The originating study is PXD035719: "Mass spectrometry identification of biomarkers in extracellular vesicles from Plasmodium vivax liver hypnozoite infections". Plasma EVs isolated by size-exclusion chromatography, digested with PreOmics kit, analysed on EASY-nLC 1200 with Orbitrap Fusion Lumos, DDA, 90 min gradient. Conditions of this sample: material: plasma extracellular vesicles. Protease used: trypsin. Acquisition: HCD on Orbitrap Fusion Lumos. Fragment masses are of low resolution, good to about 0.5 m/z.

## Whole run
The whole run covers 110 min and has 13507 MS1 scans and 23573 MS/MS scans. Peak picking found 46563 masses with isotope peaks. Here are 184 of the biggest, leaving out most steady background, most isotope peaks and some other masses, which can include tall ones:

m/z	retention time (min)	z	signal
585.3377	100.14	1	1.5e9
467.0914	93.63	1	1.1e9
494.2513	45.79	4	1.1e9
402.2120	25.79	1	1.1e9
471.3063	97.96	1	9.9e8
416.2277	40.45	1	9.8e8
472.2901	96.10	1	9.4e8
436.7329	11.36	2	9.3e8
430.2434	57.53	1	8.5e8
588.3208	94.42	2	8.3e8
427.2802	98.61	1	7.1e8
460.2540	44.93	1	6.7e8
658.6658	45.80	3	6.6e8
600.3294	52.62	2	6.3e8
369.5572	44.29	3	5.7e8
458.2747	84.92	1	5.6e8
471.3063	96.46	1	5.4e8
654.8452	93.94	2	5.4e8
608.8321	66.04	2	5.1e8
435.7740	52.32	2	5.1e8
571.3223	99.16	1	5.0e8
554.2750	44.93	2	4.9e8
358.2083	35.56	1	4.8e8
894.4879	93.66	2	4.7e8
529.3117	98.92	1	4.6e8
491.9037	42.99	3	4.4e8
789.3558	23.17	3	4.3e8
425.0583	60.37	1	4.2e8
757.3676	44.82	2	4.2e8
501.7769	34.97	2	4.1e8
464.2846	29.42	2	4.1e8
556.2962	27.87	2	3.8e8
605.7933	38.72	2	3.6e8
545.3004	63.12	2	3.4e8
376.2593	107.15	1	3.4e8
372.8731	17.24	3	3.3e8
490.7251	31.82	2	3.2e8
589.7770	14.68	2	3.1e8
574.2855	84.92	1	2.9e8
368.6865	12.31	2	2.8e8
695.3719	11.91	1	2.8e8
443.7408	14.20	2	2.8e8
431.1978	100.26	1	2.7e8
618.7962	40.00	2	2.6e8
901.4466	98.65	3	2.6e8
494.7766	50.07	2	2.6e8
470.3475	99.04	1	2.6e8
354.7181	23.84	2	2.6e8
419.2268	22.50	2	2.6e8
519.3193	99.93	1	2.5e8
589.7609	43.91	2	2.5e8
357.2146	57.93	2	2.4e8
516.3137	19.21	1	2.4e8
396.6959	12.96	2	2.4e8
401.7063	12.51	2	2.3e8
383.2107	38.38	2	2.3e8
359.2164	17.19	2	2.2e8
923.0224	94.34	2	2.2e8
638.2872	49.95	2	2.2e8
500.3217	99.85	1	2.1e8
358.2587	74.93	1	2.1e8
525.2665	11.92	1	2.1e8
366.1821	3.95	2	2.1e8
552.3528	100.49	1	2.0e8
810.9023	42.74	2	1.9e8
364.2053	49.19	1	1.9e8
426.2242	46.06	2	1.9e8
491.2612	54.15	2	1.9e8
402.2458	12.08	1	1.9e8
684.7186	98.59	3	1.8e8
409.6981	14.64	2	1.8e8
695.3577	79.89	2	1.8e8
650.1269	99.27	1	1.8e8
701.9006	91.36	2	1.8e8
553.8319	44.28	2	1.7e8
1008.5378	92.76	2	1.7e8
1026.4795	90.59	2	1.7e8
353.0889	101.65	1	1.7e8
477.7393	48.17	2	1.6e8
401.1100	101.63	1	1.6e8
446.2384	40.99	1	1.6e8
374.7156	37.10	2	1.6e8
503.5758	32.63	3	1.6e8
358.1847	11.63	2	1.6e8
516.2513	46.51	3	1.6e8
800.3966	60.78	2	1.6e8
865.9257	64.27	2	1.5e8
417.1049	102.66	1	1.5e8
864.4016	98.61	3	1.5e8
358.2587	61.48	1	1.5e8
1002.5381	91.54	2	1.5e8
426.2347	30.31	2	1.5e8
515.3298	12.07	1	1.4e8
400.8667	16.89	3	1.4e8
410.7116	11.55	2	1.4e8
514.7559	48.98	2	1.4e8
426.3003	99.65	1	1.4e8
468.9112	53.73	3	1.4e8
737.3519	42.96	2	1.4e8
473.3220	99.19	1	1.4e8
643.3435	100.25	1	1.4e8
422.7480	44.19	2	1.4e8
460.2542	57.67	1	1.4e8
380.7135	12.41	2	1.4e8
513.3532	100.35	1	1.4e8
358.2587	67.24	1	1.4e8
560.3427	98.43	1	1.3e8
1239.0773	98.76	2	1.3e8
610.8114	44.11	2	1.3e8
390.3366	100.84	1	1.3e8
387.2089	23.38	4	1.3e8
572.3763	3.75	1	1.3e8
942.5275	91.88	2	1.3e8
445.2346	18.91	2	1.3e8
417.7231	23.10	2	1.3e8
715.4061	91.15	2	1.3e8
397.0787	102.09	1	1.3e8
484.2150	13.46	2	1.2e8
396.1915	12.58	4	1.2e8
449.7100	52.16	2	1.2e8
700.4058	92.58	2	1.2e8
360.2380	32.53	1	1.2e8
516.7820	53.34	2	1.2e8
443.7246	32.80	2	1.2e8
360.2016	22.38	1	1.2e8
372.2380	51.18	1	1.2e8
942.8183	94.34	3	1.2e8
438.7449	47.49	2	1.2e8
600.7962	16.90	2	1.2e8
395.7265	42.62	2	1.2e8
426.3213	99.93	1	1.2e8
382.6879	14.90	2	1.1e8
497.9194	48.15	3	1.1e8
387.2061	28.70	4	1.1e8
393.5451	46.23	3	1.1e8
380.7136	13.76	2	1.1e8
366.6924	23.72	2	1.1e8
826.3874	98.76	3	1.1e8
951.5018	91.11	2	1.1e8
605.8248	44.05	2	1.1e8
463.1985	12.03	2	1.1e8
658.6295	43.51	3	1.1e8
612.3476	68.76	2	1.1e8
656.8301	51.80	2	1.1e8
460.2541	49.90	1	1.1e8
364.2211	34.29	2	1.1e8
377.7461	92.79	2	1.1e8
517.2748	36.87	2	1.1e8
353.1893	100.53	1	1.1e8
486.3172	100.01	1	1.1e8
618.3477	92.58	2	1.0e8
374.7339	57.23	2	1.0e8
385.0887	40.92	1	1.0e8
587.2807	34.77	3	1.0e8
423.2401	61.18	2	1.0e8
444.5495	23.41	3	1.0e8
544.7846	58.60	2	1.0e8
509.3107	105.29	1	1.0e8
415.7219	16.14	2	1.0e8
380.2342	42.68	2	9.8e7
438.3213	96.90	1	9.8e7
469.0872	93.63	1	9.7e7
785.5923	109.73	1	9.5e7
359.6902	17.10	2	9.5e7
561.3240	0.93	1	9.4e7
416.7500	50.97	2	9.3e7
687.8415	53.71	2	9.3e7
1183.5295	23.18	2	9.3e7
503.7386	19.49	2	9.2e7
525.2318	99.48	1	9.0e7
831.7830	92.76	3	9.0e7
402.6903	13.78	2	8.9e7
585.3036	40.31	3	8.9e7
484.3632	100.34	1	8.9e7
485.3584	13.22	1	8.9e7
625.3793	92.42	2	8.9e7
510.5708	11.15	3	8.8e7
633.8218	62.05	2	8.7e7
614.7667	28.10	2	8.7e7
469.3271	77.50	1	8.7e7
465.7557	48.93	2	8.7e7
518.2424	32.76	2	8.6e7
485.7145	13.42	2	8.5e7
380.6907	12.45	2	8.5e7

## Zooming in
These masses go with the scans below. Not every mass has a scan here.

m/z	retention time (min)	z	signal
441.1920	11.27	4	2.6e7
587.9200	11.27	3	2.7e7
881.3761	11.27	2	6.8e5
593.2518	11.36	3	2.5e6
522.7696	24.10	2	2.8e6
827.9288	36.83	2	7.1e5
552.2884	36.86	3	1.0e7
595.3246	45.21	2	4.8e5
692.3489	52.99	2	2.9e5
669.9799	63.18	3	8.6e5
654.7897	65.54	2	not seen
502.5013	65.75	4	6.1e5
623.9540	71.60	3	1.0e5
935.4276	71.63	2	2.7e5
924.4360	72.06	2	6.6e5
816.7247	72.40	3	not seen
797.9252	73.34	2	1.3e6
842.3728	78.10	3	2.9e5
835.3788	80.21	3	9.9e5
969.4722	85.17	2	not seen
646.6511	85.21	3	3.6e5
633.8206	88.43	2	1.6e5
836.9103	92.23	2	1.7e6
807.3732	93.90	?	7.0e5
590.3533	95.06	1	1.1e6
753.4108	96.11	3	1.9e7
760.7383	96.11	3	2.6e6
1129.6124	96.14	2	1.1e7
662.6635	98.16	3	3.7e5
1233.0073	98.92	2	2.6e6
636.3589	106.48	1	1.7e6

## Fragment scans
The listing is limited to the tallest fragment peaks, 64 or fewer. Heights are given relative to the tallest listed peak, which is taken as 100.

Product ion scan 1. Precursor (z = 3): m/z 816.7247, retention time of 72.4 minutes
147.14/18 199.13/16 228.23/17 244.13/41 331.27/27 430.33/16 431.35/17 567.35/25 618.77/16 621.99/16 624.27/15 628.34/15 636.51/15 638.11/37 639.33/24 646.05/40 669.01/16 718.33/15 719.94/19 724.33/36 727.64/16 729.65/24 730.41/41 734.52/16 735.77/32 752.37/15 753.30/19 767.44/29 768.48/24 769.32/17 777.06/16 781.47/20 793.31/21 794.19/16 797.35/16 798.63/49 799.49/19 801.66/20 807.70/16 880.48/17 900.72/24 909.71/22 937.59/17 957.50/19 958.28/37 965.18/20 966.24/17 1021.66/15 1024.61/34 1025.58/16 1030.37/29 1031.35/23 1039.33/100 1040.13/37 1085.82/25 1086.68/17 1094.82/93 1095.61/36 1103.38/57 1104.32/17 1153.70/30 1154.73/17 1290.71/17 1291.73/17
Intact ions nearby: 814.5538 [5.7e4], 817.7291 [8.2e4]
Marked peaks: {"147.14": "y1", "244.13": "b3", "331.27": "y3", "430.33": "y4", "567.35": "y5", "646.05": "y12^2", "730.41": "b20^3", "735.77": "y19^3", "767.44": "y7", "793.31": "y14^2", "880.48": "y8", "900.72": "y16^2", "937.59": "y9", "957.50": "y17^2", "1024.61": "y10", "1025.58": "y10 13C", "1039.33": "y18^2", "1094.82": "b20^2", "1103.38": "y19^2", "1153.70": "y11", "1154.73": "y11 13C", "1290.71": "y12"}
Match: SGVQM[Dioxidation]NTNFFHESGLEAHVALK
Est. probability: 90%

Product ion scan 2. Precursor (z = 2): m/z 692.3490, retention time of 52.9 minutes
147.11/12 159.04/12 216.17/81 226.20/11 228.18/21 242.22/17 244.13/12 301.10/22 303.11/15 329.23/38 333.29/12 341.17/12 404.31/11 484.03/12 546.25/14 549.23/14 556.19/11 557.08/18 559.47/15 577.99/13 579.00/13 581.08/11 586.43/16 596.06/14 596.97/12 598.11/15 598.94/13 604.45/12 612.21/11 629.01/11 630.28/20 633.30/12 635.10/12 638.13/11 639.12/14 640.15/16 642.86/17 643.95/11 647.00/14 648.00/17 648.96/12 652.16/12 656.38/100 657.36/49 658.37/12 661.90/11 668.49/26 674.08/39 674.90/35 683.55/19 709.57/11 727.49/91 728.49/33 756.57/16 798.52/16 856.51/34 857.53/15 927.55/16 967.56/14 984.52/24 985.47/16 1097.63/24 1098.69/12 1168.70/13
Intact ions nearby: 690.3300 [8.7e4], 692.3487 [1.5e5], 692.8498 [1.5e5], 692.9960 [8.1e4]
Marked peaks: {"159.04": "Imm-W", "216.17": "b2", "329.23": "b3", "404.31": "y3", "586.43": "b5", "630.28": "y5", "683.55": "p-H2O^2", "727.49": "y6", "728.49": "y6 13C", "798.52": "y7", "927.55": "y8", "1168.70": "y10"}
Match: SQLQEAPPEWKA
Est. probability: 99%

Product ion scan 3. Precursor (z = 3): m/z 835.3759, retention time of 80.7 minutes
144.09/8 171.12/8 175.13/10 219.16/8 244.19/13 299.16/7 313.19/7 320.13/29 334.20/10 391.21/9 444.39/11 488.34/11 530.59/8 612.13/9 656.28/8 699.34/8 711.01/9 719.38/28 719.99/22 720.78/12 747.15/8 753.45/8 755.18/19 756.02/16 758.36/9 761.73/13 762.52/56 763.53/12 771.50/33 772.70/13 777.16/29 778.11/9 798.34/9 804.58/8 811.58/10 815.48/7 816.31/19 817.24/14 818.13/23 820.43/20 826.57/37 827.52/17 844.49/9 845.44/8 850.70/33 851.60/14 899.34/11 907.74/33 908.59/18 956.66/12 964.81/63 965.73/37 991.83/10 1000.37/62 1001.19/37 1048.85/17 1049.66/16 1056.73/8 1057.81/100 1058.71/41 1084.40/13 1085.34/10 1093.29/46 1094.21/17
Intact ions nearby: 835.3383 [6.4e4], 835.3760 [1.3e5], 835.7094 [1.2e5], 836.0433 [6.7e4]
Marked peaks: {"175.13": "y1", "313.19": "y2-H2O", "320.13": "b3", "391.21": "b4", "444.39": "y3", "530.59": "y9^2", "711.01": "y12-H2O^2", "719.99": "y12^2", "758.36": "y6-NH3", "804.58": "b8", "850.70": "y14^2", "907.74": "y15^2", "964.81": "y16^2", "1000.37": "y17^2", "1057.81": "y18^2", "1093.29": "y19^2"}
Match: GDFANANNFDNTYGQ[Deamidated]VSEDLRR
Est. probability: 40%
Close rivals: GDFANANN[Deamidated]FDNTYGQVSEDLRR 20%; GDFANANNFDN[Deamidated]TYGQVSEDLRR 15%; GDFANAN[Deamidated]NFDNTYGQVSEDLRR 15%
The doubt is over which residue is modified.

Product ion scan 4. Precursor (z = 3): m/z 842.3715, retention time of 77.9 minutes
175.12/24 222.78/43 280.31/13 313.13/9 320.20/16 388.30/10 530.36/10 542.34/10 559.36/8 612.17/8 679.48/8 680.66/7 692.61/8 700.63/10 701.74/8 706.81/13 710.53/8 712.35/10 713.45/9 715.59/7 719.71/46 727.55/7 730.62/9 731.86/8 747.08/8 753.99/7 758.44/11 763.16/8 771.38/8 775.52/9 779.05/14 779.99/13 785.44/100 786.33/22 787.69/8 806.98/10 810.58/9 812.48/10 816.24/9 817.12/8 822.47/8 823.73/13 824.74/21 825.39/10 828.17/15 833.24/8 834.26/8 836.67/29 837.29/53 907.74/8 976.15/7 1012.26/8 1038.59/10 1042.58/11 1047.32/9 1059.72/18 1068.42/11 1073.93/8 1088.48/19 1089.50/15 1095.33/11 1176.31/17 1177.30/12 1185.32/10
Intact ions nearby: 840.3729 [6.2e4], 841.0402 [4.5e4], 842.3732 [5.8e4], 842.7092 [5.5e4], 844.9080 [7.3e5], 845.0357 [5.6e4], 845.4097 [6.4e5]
Marked peaks: {"175.12": "y1", "222.78": "y3^2", "280.31": "y4^2", "320.20": "b3", "388.30": "y6^2", "530.36": "y9^2", "542.34": "y4-NH3", "559.36": "y4", "612.17": "y10^2", "719.71": "y12^2", "758.44": "y6-NH3", "775.52": "y6", "785.44": "y20^3", "823.73": "y21^3", "836.67": "p-H2O^3", "1042.58": "y9-NH3", "1059.72": "y9", "1068.42": "y18^2", "1088.48": "b10", "1089.50": "b10 13C", "1176.31": "b21^2"}
Match: GDFANANNFDNTYGQVSEDLRR plus a sodium ion in place of a proton (+21.982 Da), site not determined
Est. probability: 90%

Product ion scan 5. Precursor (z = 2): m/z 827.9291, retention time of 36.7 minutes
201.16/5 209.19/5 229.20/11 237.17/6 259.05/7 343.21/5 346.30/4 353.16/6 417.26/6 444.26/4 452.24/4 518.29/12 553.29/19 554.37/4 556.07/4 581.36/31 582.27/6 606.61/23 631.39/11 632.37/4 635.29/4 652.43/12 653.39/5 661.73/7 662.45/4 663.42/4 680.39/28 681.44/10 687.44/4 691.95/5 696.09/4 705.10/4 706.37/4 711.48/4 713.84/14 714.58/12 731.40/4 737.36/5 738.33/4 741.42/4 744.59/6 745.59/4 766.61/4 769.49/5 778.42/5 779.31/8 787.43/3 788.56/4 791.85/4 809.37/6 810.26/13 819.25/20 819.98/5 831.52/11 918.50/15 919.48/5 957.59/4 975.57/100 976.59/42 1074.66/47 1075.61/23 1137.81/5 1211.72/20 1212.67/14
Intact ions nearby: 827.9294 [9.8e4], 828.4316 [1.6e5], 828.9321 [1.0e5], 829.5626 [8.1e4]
Marked peaks: {"201.16": "a2", "229.20": "b2", "346.30": "y3", "417.26": "y4", "444.26": "b4", "518.29": "y5", "553.29": "a5", "581.36": "b5", "582.27": "b5 13C", "606.61": "y12^2", "631.39": "y6", "632.37": "y6 13C", "652.43": "a6", "662.45": "b6-H2O", "680.39": "b6", "681.44": "b6 13C", "713.84": "y14^2", "737.36": "b7", "744.59": "y7", "778.42": "y15^2", "819.25": "p-H2O^2", "831.52": "y8", "918.50": "y9", "919.48": "y9 13C", "957.59": "y10-H2O", "975.57": "y10", "976.59": "y10 13C", "1074.66": "y11", "1075.61": "y11 13C", "1211.72": "y12", "1212.67": "y12 13C"}
Match: VESQHVGSSILTANGR
Est. probability: 99%

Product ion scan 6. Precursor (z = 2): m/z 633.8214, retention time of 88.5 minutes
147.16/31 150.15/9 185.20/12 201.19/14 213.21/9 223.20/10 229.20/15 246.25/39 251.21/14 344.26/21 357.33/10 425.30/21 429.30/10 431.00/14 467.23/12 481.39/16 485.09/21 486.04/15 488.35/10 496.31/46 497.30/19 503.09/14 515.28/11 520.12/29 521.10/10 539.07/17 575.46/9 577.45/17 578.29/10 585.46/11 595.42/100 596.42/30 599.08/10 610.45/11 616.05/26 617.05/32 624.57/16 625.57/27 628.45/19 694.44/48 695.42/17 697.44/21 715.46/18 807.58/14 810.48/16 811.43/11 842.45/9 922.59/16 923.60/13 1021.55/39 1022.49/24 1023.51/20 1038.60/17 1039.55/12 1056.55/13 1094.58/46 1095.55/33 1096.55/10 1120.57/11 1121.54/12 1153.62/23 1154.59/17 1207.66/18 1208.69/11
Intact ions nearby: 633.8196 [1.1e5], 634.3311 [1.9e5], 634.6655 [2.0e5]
Marked peaks: {"147.16": "y1", "201.19": "a2", "229.20": "b2", "246.25": "y2", "344.26": "b3", "429.30": "a4", "520.12": "y8^2", "577.45": "y9^2", "810.48": "y6", "811.43": "y6 13C", "923.60": "y7", "1021.55": "b8", "1022.49": "b8 13C", "1038.60": "y8", "1039.55": "y8 13C", "1120.57": "b9", "1153.62": "y9", "1154.59": "y9 13C"}
Match: IDDIWNLEVK with a sodium ion in place of a proton (+21.982 Da) (unlocalised)
Est. probability: 90%

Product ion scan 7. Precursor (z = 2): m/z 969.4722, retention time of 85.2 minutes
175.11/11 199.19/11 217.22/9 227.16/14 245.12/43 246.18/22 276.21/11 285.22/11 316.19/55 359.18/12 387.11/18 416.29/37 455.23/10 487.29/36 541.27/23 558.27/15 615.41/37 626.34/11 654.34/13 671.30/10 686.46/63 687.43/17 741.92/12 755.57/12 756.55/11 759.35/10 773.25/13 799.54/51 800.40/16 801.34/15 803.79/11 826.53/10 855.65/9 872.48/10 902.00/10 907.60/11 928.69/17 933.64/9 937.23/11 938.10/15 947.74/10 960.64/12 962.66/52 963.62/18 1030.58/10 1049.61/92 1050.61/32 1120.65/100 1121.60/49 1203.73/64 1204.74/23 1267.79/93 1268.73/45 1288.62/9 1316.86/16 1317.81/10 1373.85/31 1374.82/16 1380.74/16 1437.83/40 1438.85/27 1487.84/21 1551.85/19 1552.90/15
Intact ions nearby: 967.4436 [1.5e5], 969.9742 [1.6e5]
Marked peaks: {"175.11": "y1", "217.22": "a2", "227.16": "b2-H2O", "245.12": "b2", "246.18": "y2", "316.19": "b3", "359.18": "a4 or y3", "387.11": "b4", "416.29": "y4", "487.29": "y5", "541.27": "b6-NH3", "558.27": "b6", "615.41": "y6", "654.34": "b7-NH3", "671.30": "b7", "686.46": "y7", "687.43": "y7 13C", "799.54": "y8", "872.48": "b9-NH3", "960.64": "p-H2O^2", "962.66": "y9", "963.62": "y9 13C", "1049.61": "y10", "1050.61": "y10 13C", "1120.65": "y11", "1121.60": "y11 13C", "1267.79": "y12", "1268.73": "y12 13C", "1380.74": "y13", "1437.83": "y14", "1438.85": "y14 13C", "1551.85": "y15", "1552.90": "y15 13C"}
Match: DEAANGLM[Oxidation]ASYLAQAGLAR
Est. probability: 99%

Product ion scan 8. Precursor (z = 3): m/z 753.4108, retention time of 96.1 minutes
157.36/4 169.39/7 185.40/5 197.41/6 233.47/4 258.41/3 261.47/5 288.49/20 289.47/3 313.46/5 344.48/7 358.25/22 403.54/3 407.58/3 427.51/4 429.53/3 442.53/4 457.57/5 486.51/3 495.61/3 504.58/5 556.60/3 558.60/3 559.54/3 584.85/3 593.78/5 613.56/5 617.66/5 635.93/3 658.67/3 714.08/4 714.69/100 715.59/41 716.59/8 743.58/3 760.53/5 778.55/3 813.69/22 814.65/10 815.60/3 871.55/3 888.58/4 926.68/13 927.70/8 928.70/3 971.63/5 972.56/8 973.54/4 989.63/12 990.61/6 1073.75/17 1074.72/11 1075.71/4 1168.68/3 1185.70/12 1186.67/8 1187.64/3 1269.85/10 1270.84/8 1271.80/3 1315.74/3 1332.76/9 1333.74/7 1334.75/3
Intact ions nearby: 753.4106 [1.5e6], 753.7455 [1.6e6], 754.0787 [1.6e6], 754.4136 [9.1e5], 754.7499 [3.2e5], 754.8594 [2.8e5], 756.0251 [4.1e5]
Marked peaks: {"185.40": "b2", "288.49": "y2", "313.46": "b3", "613.56": "b6", "714.69": "y6 or b13-H2O^2", "760.53": "b7", "813.69": "y7", "814.65": "y7 13C", "888.58": "b8", "926.68": "y8", "927.70": "y8 13C", "971.63": "b9-H2O", "972.56": "b9-NH3", "973.54": "b9-NH3 13C", "989.63": "b9", "990.61": "b9 13C", "1073.75": "y9", "1074.72": "y9 13C", "1168.68": "b11-NH3", "1185.70": "b11", "1186.67": "b11 13C", "1269.85": "y11", "1270.84": "y11 13C", "1315.74": "b12-NH3", "1332.76": "b12", "1333.74": "b12 13C"}
Match: ALQEGNFQTPVFIVPLTDLR
Est. probability: 99%

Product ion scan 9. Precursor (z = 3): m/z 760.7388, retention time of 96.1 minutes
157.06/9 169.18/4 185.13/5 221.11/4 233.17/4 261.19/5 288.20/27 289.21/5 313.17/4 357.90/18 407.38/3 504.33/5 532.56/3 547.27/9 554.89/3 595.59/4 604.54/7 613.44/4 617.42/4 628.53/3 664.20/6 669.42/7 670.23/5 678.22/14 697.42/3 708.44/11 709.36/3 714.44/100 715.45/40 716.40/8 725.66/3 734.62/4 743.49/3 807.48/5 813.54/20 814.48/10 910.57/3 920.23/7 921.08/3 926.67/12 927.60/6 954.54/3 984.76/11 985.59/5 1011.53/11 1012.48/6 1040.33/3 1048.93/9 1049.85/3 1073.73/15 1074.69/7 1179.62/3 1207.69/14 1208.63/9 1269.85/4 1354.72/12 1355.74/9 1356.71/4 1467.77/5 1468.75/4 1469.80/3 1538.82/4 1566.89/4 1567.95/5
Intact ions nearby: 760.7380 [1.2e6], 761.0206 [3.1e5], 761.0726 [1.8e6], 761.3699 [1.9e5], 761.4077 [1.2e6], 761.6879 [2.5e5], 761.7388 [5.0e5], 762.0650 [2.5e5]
Marked peaks: -
Match: unknown

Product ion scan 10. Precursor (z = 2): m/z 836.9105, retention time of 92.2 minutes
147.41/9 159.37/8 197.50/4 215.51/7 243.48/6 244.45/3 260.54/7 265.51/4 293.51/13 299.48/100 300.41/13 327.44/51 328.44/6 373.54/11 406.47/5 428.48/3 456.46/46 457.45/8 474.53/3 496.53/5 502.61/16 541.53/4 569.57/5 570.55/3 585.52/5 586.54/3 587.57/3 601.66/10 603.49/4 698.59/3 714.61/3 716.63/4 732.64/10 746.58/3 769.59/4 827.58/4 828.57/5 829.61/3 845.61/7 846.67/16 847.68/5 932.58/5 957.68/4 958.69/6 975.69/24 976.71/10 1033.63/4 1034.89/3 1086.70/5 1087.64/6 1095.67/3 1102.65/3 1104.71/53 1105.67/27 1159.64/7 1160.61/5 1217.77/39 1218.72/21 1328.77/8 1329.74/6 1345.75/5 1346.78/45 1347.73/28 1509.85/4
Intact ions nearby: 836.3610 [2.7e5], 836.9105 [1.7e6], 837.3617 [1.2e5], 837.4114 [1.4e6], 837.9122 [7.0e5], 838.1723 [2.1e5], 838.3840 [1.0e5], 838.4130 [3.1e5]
Marked peaks: {"147.41": "y1", "243.48": "y2-NH3", "260.54": "y2", "299.48": "a2", "327.44": "b2", "373.54": "y3", "428.48": "a3", "456.46": "b3", "457.45": "b3 13C", "502.61": "y4", "541.53": "a4", "569.57": "b4", "601.66": "y5", "698.59": "b5", "714.61": "y6-H2O", "732.64": "y6", "827.58": "b6", "846.67": "y7", "847.68": "y7 13C", "957.68": "y8-H2O", "958.69": "y8-NH3", "975.69": "y8", "976.71": "y8 13C", "1086.70": "y9-H2O", "1087.64": "y9-NH3", "1104.71": "y9", "1105.67": "y9 13C", "1217.77": "y10", "1218.72": "y10 13C", "1328.77": "y11-H2O", "1329.74": "y11-H2O 13C", "1346.78": "y11", "1347.73": "y11 13C"}
Match: YYEIEENMVELIK
Est. probability: 99%

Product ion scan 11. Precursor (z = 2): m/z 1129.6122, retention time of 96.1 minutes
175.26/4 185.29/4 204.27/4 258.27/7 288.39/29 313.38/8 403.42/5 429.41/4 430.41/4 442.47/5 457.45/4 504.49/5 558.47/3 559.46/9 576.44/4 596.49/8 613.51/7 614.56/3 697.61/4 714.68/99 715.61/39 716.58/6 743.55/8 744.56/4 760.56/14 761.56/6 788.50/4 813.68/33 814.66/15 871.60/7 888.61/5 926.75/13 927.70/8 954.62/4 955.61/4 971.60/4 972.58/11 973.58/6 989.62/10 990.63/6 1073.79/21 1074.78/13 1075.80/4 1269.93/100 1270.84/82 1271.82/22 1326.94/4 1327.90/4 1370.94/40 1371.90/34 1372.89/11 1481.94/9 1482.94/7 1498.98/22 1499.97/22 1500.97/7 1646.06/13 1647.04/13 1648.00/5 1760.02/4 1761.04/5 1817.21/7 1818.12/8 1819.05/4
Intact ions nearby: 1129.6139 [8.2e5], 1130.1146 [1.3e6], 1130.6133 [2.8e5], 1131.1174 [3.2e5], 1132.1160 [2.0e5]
The same neutral mass as scan 8, in a different charge state and at about the same time. The peaks in common include that scan's b7, b8, b9, y2, y7, y8, y9 and y11.
Marked peaks: {"175.26": "y1", "185.29": "b2", "288.39": "y2", "313.38": "b3", "403.42": "y3", "442.47": "b4", "504.49": "y4", "596.49": "b6-NH3", "613.51": "b6", "614.56": "b6 13C", "697.61": "y6-NH3", "714.68": "y6", "715.61": "y6 13C", "743.55": "b7-NH3", "744.56": "b7-NH3 13C", "760.56": "b7", "761.56": "b7 13C", "813.68": "y7", "814.66": "y7 13C", "871.60": "b8-NH3", "888.61": "b8", "926.75": "y8", "927.70": "y8 13C", "971.60": "b9-H2O", "972.58": "b9-NH3", "973.58": "b9-NH3 13C", "989.62": "b9", "990.63": "b9 13C", "1073.79": "y9", "1074.78": "y9 13C", "1269.93": "y11", "1270.84": "y11 13C", "1370.94": "y12", "1371.90": "y12 13C", "1481.94": "y13-NH3", "1482.94": "y13-NH3 13C", "1498.98": "y13", "1499.97": "y13 13C", "1646.06": "y14", "1647.04": "y14 13C", "1760.02": "y15", "1761.04": "y15 13C", "1817.21": "y16", "1818.12": "y16 13C"}
Match: ALQEGNFQTPVFIVPLTDLR
Est. probability: 99%

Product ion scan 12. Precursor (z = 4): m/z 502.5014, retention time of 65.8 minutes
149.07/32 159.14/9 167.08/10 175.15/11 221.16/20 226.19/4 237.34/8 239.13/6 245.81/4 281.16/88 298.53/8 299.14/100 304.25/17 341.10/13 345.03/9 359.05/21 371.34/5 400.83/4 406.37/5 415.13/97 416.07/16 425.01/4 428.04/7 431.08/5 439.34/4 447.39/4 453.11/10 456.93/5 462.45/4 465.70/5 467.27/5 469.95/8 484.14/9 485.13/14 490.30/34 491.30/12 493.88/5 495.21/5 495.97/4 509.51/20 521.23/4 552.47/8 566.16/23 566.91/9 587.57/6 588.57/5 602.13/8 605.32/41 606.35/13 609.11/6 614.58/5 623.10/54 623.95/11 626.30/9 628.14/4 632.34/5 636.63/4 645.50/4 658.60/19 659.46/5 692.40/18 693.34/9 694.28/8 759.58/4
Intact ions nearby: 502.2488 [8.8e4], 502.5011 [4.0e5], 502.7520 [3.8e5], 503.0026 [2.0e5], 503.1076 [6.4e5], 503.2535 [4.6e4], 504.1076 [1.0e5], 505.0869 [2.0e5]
Marked peaks: {"159.14": "Imm-W", "175.15": "y1", "304.25": "y2", "467.27": "b4", "490.30": "y3", "491.30": "y3 13C", "509.51": "b8^2", "566.16": "b9^2", "605.32": "y4", "606.35": "y4 13C", "623.10": "b10^2", "658.60": "b11^2", "692.40": "y5", "693.34": "y5 13C", "759.58": "b13^2"}
Match: LPQQIHHYLNASDWER
Est. probability: 99%

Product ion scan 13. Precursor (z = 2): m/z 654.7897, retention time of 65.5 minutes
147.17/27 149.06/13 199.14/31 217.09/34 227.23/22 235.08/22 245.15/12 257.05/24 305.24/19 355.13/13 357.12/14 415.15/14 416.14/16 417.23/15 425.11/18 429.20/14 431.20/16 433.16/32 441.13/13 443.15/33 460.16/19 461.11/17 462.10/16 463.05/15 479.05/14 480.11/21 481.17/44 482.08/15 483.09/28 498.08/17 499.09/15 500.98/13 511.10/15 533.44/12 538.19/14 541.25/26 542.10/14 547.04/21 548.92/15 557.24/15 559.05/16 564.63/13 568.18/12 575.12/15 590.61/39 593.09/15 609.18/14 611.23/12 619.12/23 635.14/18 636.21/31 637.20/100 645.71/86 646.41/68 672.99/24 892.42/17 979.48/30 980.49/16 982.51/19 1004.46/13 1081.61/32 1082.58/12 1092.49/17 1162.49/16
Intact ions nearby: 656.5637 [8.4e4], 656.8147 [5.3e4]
Marked peaks: {"147.17": "y1", "199.14": "b2-H2O", "217.09": "b2", "305.24": "y3", "547.04": "y9^2", "590.61": "y10^2", "645.71": "p-H2O^2", "892.42": "y7", "979.48": "y8", "980.49": "y8 13C", "1004.46": "b8", "1092.49": "y9", "1162.49": "b10"}
Match: ESLSSYWESAK, carrying a sodium ion in place of a proton (+21.982 Da) at an undetermined site
Est. probability: 90%

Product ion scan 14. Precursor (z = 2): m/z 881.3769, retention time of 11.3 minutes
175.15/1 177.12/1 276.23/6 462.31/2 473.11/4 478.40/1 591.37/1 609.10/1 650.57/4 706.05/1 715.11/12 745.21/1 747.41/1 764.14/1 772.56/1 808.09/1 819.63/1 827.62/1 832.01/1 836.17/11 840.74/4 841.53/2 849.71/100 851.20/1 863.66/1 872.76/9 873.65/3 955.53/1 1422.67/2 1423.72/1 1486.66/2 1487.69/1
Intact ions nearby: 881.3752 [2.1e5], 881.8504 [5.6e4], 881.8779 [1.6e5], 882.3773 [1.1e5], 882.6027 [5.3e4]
Marked peaks: {"175.15": "y1", "276.23": "y2", "462.31": "y4", "650.57": "y12^2", "715.11": "y13^2", "747.41": "y6", "872.76": "p-H2O^2", "1486.66": "b14", "1487.69": "b14 13C"}
Match: M[Oxidation]ADEAGSEAHREGETR
Est. probability: 99%

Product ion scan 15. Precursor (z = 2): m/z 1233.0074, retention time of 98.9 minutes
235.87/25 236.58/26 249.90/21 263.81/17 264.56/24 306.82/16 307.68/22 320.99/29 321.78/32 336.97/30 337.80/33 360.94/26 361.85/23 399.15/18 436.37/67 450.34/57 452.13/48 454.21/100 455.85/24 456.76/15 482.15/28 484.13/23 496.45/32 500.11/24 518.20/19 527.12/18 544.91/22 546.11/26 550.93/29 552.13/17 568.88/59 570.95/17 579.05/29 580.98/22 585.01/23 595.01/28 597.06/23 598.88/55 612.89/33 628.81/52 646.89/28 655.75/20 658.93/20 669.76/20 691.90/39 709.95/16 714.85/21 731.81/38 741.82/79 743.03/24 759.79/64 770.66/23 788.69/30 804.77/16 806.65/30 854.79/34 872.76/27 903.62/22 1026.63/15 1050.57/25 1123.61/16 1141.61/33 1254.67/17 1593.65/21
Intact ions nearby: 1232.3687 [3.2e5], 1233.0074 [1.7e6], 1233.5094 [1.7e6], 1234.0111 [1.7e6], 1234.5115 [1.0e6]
Marked peaks: {"1050.57": "y9", "1593.65": "y16"}
Match: LTYAYFIGGDAGDAFDGYDFGDD
Est. probability: 50%

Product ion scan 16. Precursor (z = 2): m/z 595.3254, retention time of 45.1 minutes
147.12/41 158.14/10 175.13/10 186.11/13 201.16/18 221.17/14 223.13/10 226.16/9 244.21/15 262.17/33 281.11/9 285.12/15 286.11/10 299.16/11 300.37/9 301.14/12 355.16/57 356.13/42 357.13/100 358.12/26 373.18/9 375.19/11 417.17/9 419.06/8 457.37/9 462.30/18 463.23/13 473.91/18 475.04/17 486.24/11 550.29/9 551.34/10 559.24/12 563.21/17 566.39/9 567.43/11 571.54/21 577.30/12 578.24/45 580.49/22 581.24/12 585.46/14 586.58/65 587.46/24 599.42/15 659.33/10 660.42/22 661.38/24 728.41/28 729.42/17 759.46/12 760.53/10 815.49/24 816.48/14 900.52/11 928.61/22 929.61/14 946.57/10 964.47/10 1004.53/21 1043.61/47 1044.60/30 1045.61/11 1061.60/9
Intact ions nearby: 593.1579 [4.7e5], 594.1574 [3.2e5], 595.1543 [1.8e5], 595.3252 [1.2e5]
Marked peaks: {"147.12": "y1", "226.16": "b2-H2O", "244.21": "b2", "262.17": "y2", "355.16": "b3-H2O", "373.18": "b3", "375.19": "y3", "462.30": "y4", "473.91": "y8^2", "486.24": "b4", "586.58": "p-H2O^2", "599.42": "b5", "728.41": "b6", "815.49": "b7", "816.48": "b7 13C", "928.61": "b8", "929.61": "b8 13C", "946.57": "y8", "1043.61": "b9", "1044.60": "b9 13C"}
Match: RSELLESLN[Deamidated]K
Est. probability: 99%

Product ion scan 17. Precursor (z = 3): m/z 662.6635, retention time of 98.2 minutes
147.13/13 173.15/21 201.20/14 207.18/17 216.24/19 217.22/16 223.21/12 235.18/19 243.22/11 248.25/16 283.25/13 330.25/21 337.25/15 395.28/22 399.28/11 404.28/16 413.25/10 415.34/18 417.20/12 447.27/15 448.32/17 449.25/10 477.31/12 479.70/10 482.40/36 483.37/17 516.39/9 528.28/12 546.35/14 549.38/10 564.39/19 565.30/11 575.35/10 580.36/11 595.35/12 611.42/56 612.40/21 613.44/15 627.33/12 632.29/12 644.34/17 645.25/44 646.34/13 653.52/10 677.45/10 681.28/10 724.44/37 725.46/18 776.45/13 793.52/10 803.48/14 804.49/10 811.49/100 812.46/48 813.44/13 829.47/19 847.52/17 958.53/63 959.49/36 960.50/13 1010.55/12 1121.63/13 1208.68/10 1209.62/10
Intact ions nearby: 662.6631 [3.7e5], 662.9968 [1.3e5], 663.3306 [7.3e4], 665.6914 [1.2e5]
Marked peaks: {"147.13": "y1", "207.18": "a2", "235.18": "b2", "248.25": "y2", "330.25": "b3-H2O", "395.28": "y3", "477.31": "b4", "479.70": "y8^2", "482.40": "y4", "546.35": "b5-H2O", "564.39": "b5", "611.42": "y5", "612.40": "y5 13C", "677.45": "b6", "724.44": "y6", "725.46": "y6 13C", "793.52": "y7-H2O", "811.49": "y7", "812.46": "y7 13C", "847.52": "b8-H2O", "958.53": "y8", "959.49": "y8 13C", "1010.55": "b9-H2O", "1121.63": "y9", "1208.68": "y10"}
Match: FSLESLTSYFSIESFTK
Est. probability: 99%

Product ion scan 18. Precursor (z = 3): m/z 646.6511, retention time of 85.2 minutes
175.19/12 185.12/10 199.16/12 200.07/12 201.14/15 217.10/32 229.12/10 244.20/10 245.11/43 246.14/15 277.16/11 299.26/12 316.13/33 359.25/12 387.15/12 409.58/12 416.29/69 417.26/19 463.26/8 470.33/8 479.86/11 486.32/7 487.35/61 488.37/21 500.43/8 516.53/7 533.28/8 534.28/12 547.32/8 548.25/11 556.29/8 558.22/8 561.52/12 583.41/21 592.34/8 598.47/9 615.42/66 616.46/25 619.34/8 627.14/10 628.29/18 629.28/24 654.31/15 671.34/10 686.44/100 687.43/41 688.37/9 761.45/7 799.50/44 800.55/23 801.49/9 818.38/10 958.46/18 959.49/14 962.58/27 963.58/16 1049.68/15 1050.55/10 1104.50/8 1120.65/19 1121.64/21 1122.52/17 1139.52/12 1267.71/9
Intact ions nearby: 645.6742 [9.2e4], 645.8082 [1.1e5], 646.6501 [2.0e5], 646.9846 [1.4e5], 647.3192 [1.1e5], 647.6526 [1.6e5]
The same neutral mass as scan 7, at another charge and at about the same time. Shared peaks include that scan's y5, y6, y7, y8, y9, y10, y11 and y12.
Marked peaks: {"175.19": "y1", "217.10": "a2", "229.12": "y2-NH3", "244.20": "y5^2", "245.11": "b2", "316.13": "b3", "359.25": "y3", "387.15": "b4", "416.29": "y4", "417.26": "y4 13C", "470.33": "y5-NH3", "479.86": "b10-H2O^2", "487.35": "y5", "488.37": "y5 13C", "516.53": "y10-H2O^2", "558.22": "b6", "615.42": "y6", "616.46": "y6 13C", "627.14": "b12^2", "654.31": "b7-NH3", "671.34": "b7", "686.44": "y7", "687.43": "y7 13C", "799.50": "y8", "800.55": "y8 13C", "818.38": "b8", "958.46": "b10-H2O", "959.49": "b10-H2O 13C", "962.58": "y9", "963.58": "y9 13C", "1049.68": "y10", "1050.55": "y10 13C", "1120.65": "y11", "1139.52": "b11", "1267.71": "y12"}
Match: DEAANGLM[Oxidation]ASYLAQAGLAR
Est. probability: 99%

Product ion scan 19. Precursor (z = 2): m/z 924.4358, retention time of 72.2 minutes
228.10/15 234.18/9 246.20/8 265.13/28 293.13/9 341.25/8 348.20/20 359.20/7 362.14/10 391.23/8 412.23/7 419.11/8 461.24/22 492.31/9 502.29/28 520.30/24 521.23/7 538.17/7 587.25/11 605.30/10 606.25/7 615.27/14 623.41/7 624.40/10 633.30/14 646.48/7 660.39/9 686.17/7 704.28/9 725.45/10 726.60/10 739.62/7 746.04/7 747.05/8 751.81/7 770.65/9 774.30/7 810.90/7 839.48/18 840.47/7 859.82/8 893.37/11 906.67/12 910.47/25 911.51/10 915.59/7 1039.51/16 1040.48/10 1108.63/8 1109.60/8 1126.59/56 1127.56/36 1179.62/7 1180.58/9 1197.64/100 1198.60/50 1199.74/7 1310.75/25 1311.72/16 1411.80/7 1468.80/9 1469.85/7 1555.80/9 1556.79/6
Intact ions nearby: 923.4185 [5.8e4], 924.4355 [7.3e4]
Marked peaks: {"234.18": "y2", "265.13": "a2", "293.13": "b2", "348.20": "y3", "362.14": "b3-H2O", "419.11": "b4-H2O", "461.24": "y4", "520.30": "b5-H2O", "538.17": "b5", "623.41": "a6", "624.40": "y5", "633.30": "b6-H2O", "704.28": "b7-H2O", "725.45": "y6", "839.48": "y7", "840.47": "y7 13C", "910.47": "y8", "911.51": "y8 13C", "915.59": "p-H2O^2", "1039.51": "y9", "1040.48": "y9 13C", "1108.63": "y10-H2O", "1109.60": "y10-NH3", "1126.59": "y10", "1127.56": "y10 13C", "1179.62": "y11-H2O", "1180.58": "y11-NH3", "1197.64": "y11", "1198.60": "y11 13C", "1310.75": "y12", "1311.72": "y12 13C", "1411.80": "y13", "1468.80": "y14", "1469.85": "y14 13C", "1555.80": "y15", "1556.79": "y15 13C"}
Match: EYSGTIASEANTYLNSK
Est. probability: 99%

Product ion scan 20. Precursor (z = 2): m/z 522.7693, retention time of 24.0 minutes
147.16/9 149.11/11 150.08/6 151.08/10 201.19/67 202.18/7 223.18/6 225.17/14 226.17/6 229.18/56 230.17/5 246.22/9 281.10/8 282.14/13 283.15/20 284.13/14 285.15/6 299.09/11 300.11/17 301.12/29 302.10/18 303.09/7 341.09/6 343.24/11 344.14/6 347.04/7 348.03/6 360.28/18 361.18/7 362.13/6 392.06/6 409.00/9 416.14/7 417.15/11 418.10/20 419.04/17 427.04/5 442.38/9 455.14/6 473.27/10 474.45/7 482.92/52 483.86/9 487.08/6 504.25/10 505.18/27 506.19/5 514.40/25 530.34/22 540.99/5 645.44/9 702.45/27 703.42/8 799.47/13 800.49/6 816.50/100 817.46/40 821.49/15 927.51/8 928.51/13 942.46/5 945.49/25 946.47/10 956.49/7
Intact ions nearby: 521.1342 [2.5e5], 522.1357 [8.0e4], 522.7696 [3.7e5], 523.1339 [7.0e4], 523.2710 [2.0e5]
Marked peaks: {"147.16": "y1", "201.19": "a2", "229.18": "b2", "246.22": "y2", "343.24": "b3", "360.28": "y3", "409.00": "y8^2", "473.27": "y4 or y9^2", "530.34": "y5", "645.44": "y6", "702.45": "y7", "703.42": "y7 13C", "799.47": "b8 or y8-NH3", "816.50": "y8", "817.46": "y8 13C", "927.51": "y9-H2O", "928.51": "y9-NH3", "945.49": "y9", "946.47": "y9 13C"}
Match: VENGDGINVK
Est. probability: 99%

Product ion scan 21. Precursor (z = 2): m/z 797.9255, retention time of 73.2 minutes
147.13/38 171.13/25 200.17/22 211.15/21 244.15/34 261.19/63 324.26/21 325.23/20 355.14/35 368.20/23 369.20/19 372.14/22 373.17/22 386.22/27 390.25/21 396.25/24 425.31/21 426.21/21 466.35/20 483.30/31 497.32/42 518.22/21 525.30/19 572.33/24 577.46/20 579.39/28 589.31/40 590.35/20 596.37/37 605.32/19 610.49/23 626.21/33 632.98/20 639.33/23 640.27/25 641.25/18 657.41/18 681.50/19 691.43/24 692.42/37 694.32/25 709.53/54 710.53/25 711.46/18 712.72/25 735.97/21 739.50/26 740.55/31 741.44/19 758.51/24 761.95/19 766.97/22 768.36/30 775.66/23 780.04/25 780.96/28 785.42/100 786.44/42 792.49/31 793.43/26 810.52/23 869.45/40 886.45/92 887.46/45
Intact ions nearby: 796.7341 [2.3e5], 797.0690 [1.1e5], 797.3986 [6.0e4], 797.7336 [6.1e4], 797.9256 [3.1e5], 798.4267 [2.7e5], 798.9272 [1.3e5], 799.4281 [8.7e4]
Marked peaks: {"147.13": "y1", "171.13": "b2", "244.15": "a3", "261.19": "y2", "368.20": "b4-H2O", "386.22": "b4", "390.25": "y3", "466.35": "b5-NH3", "483.30": "b5", "518.22": "y4", "579.39": "b6-NH3", "589.31": "y5", "590.35": "y5 13C", "596.37": "b6", "681.50": "a7", "691.43": "b7-H2O", "692.42": "b7-NH3", "709.53": "b7", "710.53": "b7 13C", "768.36": "y7-NH3", "785.42": "y7", "786.44": "y7 13C", "792.49": "b8-H2O", "810.52": "b8", "886.45": "y8", "887.46": "y8 13C"}
Match: VATNPIITPVAQENQ
Est. probability: 99%

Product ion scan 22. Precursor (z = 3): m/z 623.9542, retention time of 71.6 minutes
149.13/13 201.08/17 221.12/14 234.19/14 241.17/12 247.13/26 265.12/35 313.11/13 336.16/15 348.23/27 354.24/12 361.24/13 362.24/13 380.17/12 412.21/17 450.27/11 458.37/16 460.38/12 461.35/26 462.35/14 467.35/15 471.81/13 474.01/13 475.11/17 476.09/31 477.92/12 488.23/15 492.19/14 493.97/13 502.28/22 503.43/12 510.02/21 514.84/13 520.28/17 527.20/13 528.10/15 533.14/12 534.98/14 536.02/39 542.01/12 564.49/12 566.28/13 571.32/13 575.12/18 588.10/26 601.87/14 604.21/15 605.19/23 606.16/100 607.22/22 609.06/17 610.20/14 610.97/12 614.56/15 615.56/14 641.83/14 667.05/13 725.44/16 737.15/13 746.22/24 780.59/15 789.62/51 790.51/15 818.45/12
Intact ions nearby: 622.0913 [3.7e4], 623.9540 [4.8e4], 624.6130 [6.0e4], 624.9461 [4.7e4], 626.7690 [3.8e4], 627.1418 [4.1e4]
Against scan 19, the neutral mass is about 21.98 Da heavier. Recurring here: scan 19's y2, y3, y4 and y6.
Marked peaks: {"234.19": "y2", "265.12": "a2", "348.23": "y3", "380.17": "b3", "461.35": "y4", "520.28": "b5-H2O", "575.12": "y10^2", "667.05": "y12^2", "725.44": "y6", "746.22": "y14^2", "789.62": "y15^2"}
Match: EYSGTIASEANTYLNSK and a sodium ion in place of a proton (+21.982 Da), position not fixed by the fragments
Est. probability: 90%

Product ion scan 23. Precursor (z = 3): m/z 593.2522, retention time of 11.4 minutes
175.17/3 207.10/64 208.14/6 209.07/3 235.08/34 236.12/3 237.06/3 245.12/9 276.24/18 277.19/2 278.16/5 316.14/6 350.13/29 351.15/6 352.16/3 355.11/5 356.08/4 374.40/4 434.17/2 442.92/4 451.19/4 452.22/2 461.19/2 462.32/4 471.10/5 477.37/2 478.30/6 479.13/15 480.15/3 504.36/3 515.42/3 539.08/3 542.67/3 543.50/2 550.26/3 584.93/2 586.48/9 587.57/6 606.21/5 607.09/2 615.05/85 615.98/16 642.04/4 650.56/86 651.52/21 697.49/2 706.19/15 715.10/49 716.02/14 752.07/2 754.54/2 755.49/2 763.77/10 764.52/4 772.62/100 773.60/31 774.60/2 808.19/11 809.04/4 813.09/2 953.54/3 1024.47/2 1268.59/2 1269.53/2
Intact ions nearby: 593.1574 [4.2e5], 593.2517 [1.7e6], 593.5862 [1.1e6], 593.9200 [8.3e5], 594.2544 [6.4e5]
Compared with scan 14, the neutral mass is about 16.00 Da heavier. Shared peaks include that scan's y1, y2, y4, y12^2 and y13^2.
Marked peaks: {"175.17": "y1", "207.10": "a2", "235.08": "b2", "276.24": "y2", "350.13": "b3", "351.15": "b3 13C", "374.40": "y6^2", "442.92": "y7^2", "451.19": "a4", "461.19": "b4-H2O", "462.32": "y4", "478.30": "y8^2", "479.13": "b4", "480.15": "b4 13C", "550.26": "b5", "586.48": "y10^2", "615.05": "y11^2", "650.56": "y12^2", "706.19": "y13-H2O^2 or y13-NH3^2", "715.10": "y13^2", "752.07": "b14^2", "763.77": "y14-H2O^2 or y14-NH3^2", "772.62": "y14^2", "808.19": "y15^2"}
Match: M[Dioxidation]ADEAGSEAHREGETR
Est. probability: 90%

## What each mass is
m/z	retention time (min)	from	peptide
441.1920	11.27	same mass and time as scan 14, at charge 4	M[Oxidation]ADEAGSEAHREGETR
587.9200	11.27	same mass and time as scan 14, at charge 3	M[Oxidation]ADEAGSEAHREGETR
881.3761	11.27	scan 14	M[Oxidation]ADEAGSEAHREGETR
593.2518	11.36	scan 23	M[Dioxidation]ADEAGSEAHREGETR
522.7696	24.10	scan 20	VENGDGINVK
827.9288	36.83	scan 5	VESQHVGSSILTANGR
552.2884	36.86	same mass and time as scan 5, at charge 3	VESQHVGSSILTANGR
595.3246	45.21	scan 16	RSELLESLN[Deamidated]K
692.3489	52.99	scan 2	SQLQEAPPEWKA
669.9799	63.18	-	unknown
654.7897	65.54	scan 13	ESLSSYWESAK with a sodium ion in place of a proton (+21.982 Da) (unlocalised)
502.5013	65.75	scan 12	LPQQIHHYLNASDWER
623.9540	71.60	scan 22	EYSGTIASEANTYLNSK and a sodium ion in place of a proton (+21.982 Da), position not fixed by the fragments
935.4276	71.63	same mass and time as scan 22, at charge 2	EYSGTIASEANTYLNSK with a sodium ion in place of a proton (+21.982 Da); the site is not settled
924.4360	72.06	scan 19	EYSGTIASEANTYLNSK
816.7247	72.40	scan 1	SGVQM[Dioxidation]NTNFFHESGLEAHVALK
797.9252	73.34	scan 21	VATNPIITPVAQENQ
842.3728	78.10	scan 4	GDFANANNFDNTYGQVSEDLRR with a sodium ion in place of a proton (+21.982 Da); the site is not settled
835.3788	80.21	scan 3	GDFANANNFDNTYGQ[Deamidated]VSEDLRR (site uncertain)
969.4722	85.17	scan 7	DEAANGLM[Oxidation]ASYLAQAGLAR
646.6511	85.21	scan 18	DEAANGLM[Oxidation]ASYLAQAGLAR
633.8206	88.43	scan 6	IDDIWNLEVK, carrying a sodium ion in place of a proton (+21.982 Da) at an undetermined site
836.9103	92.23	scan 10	YYEIEENMVELIK
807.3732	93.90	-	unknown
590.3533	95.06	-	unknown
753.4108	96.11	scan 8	ALQEGNFQTPVFIVPLTDLR
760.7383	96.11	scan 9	unknown
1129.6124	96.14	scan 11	ALQEGNFQTPVFIVPLTDLR
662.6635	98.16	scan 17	FSLESLTSYFSIESFTK
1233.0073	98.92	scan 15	LTYAYFIGGDAGDAFDGYDFGDD (uncertain)
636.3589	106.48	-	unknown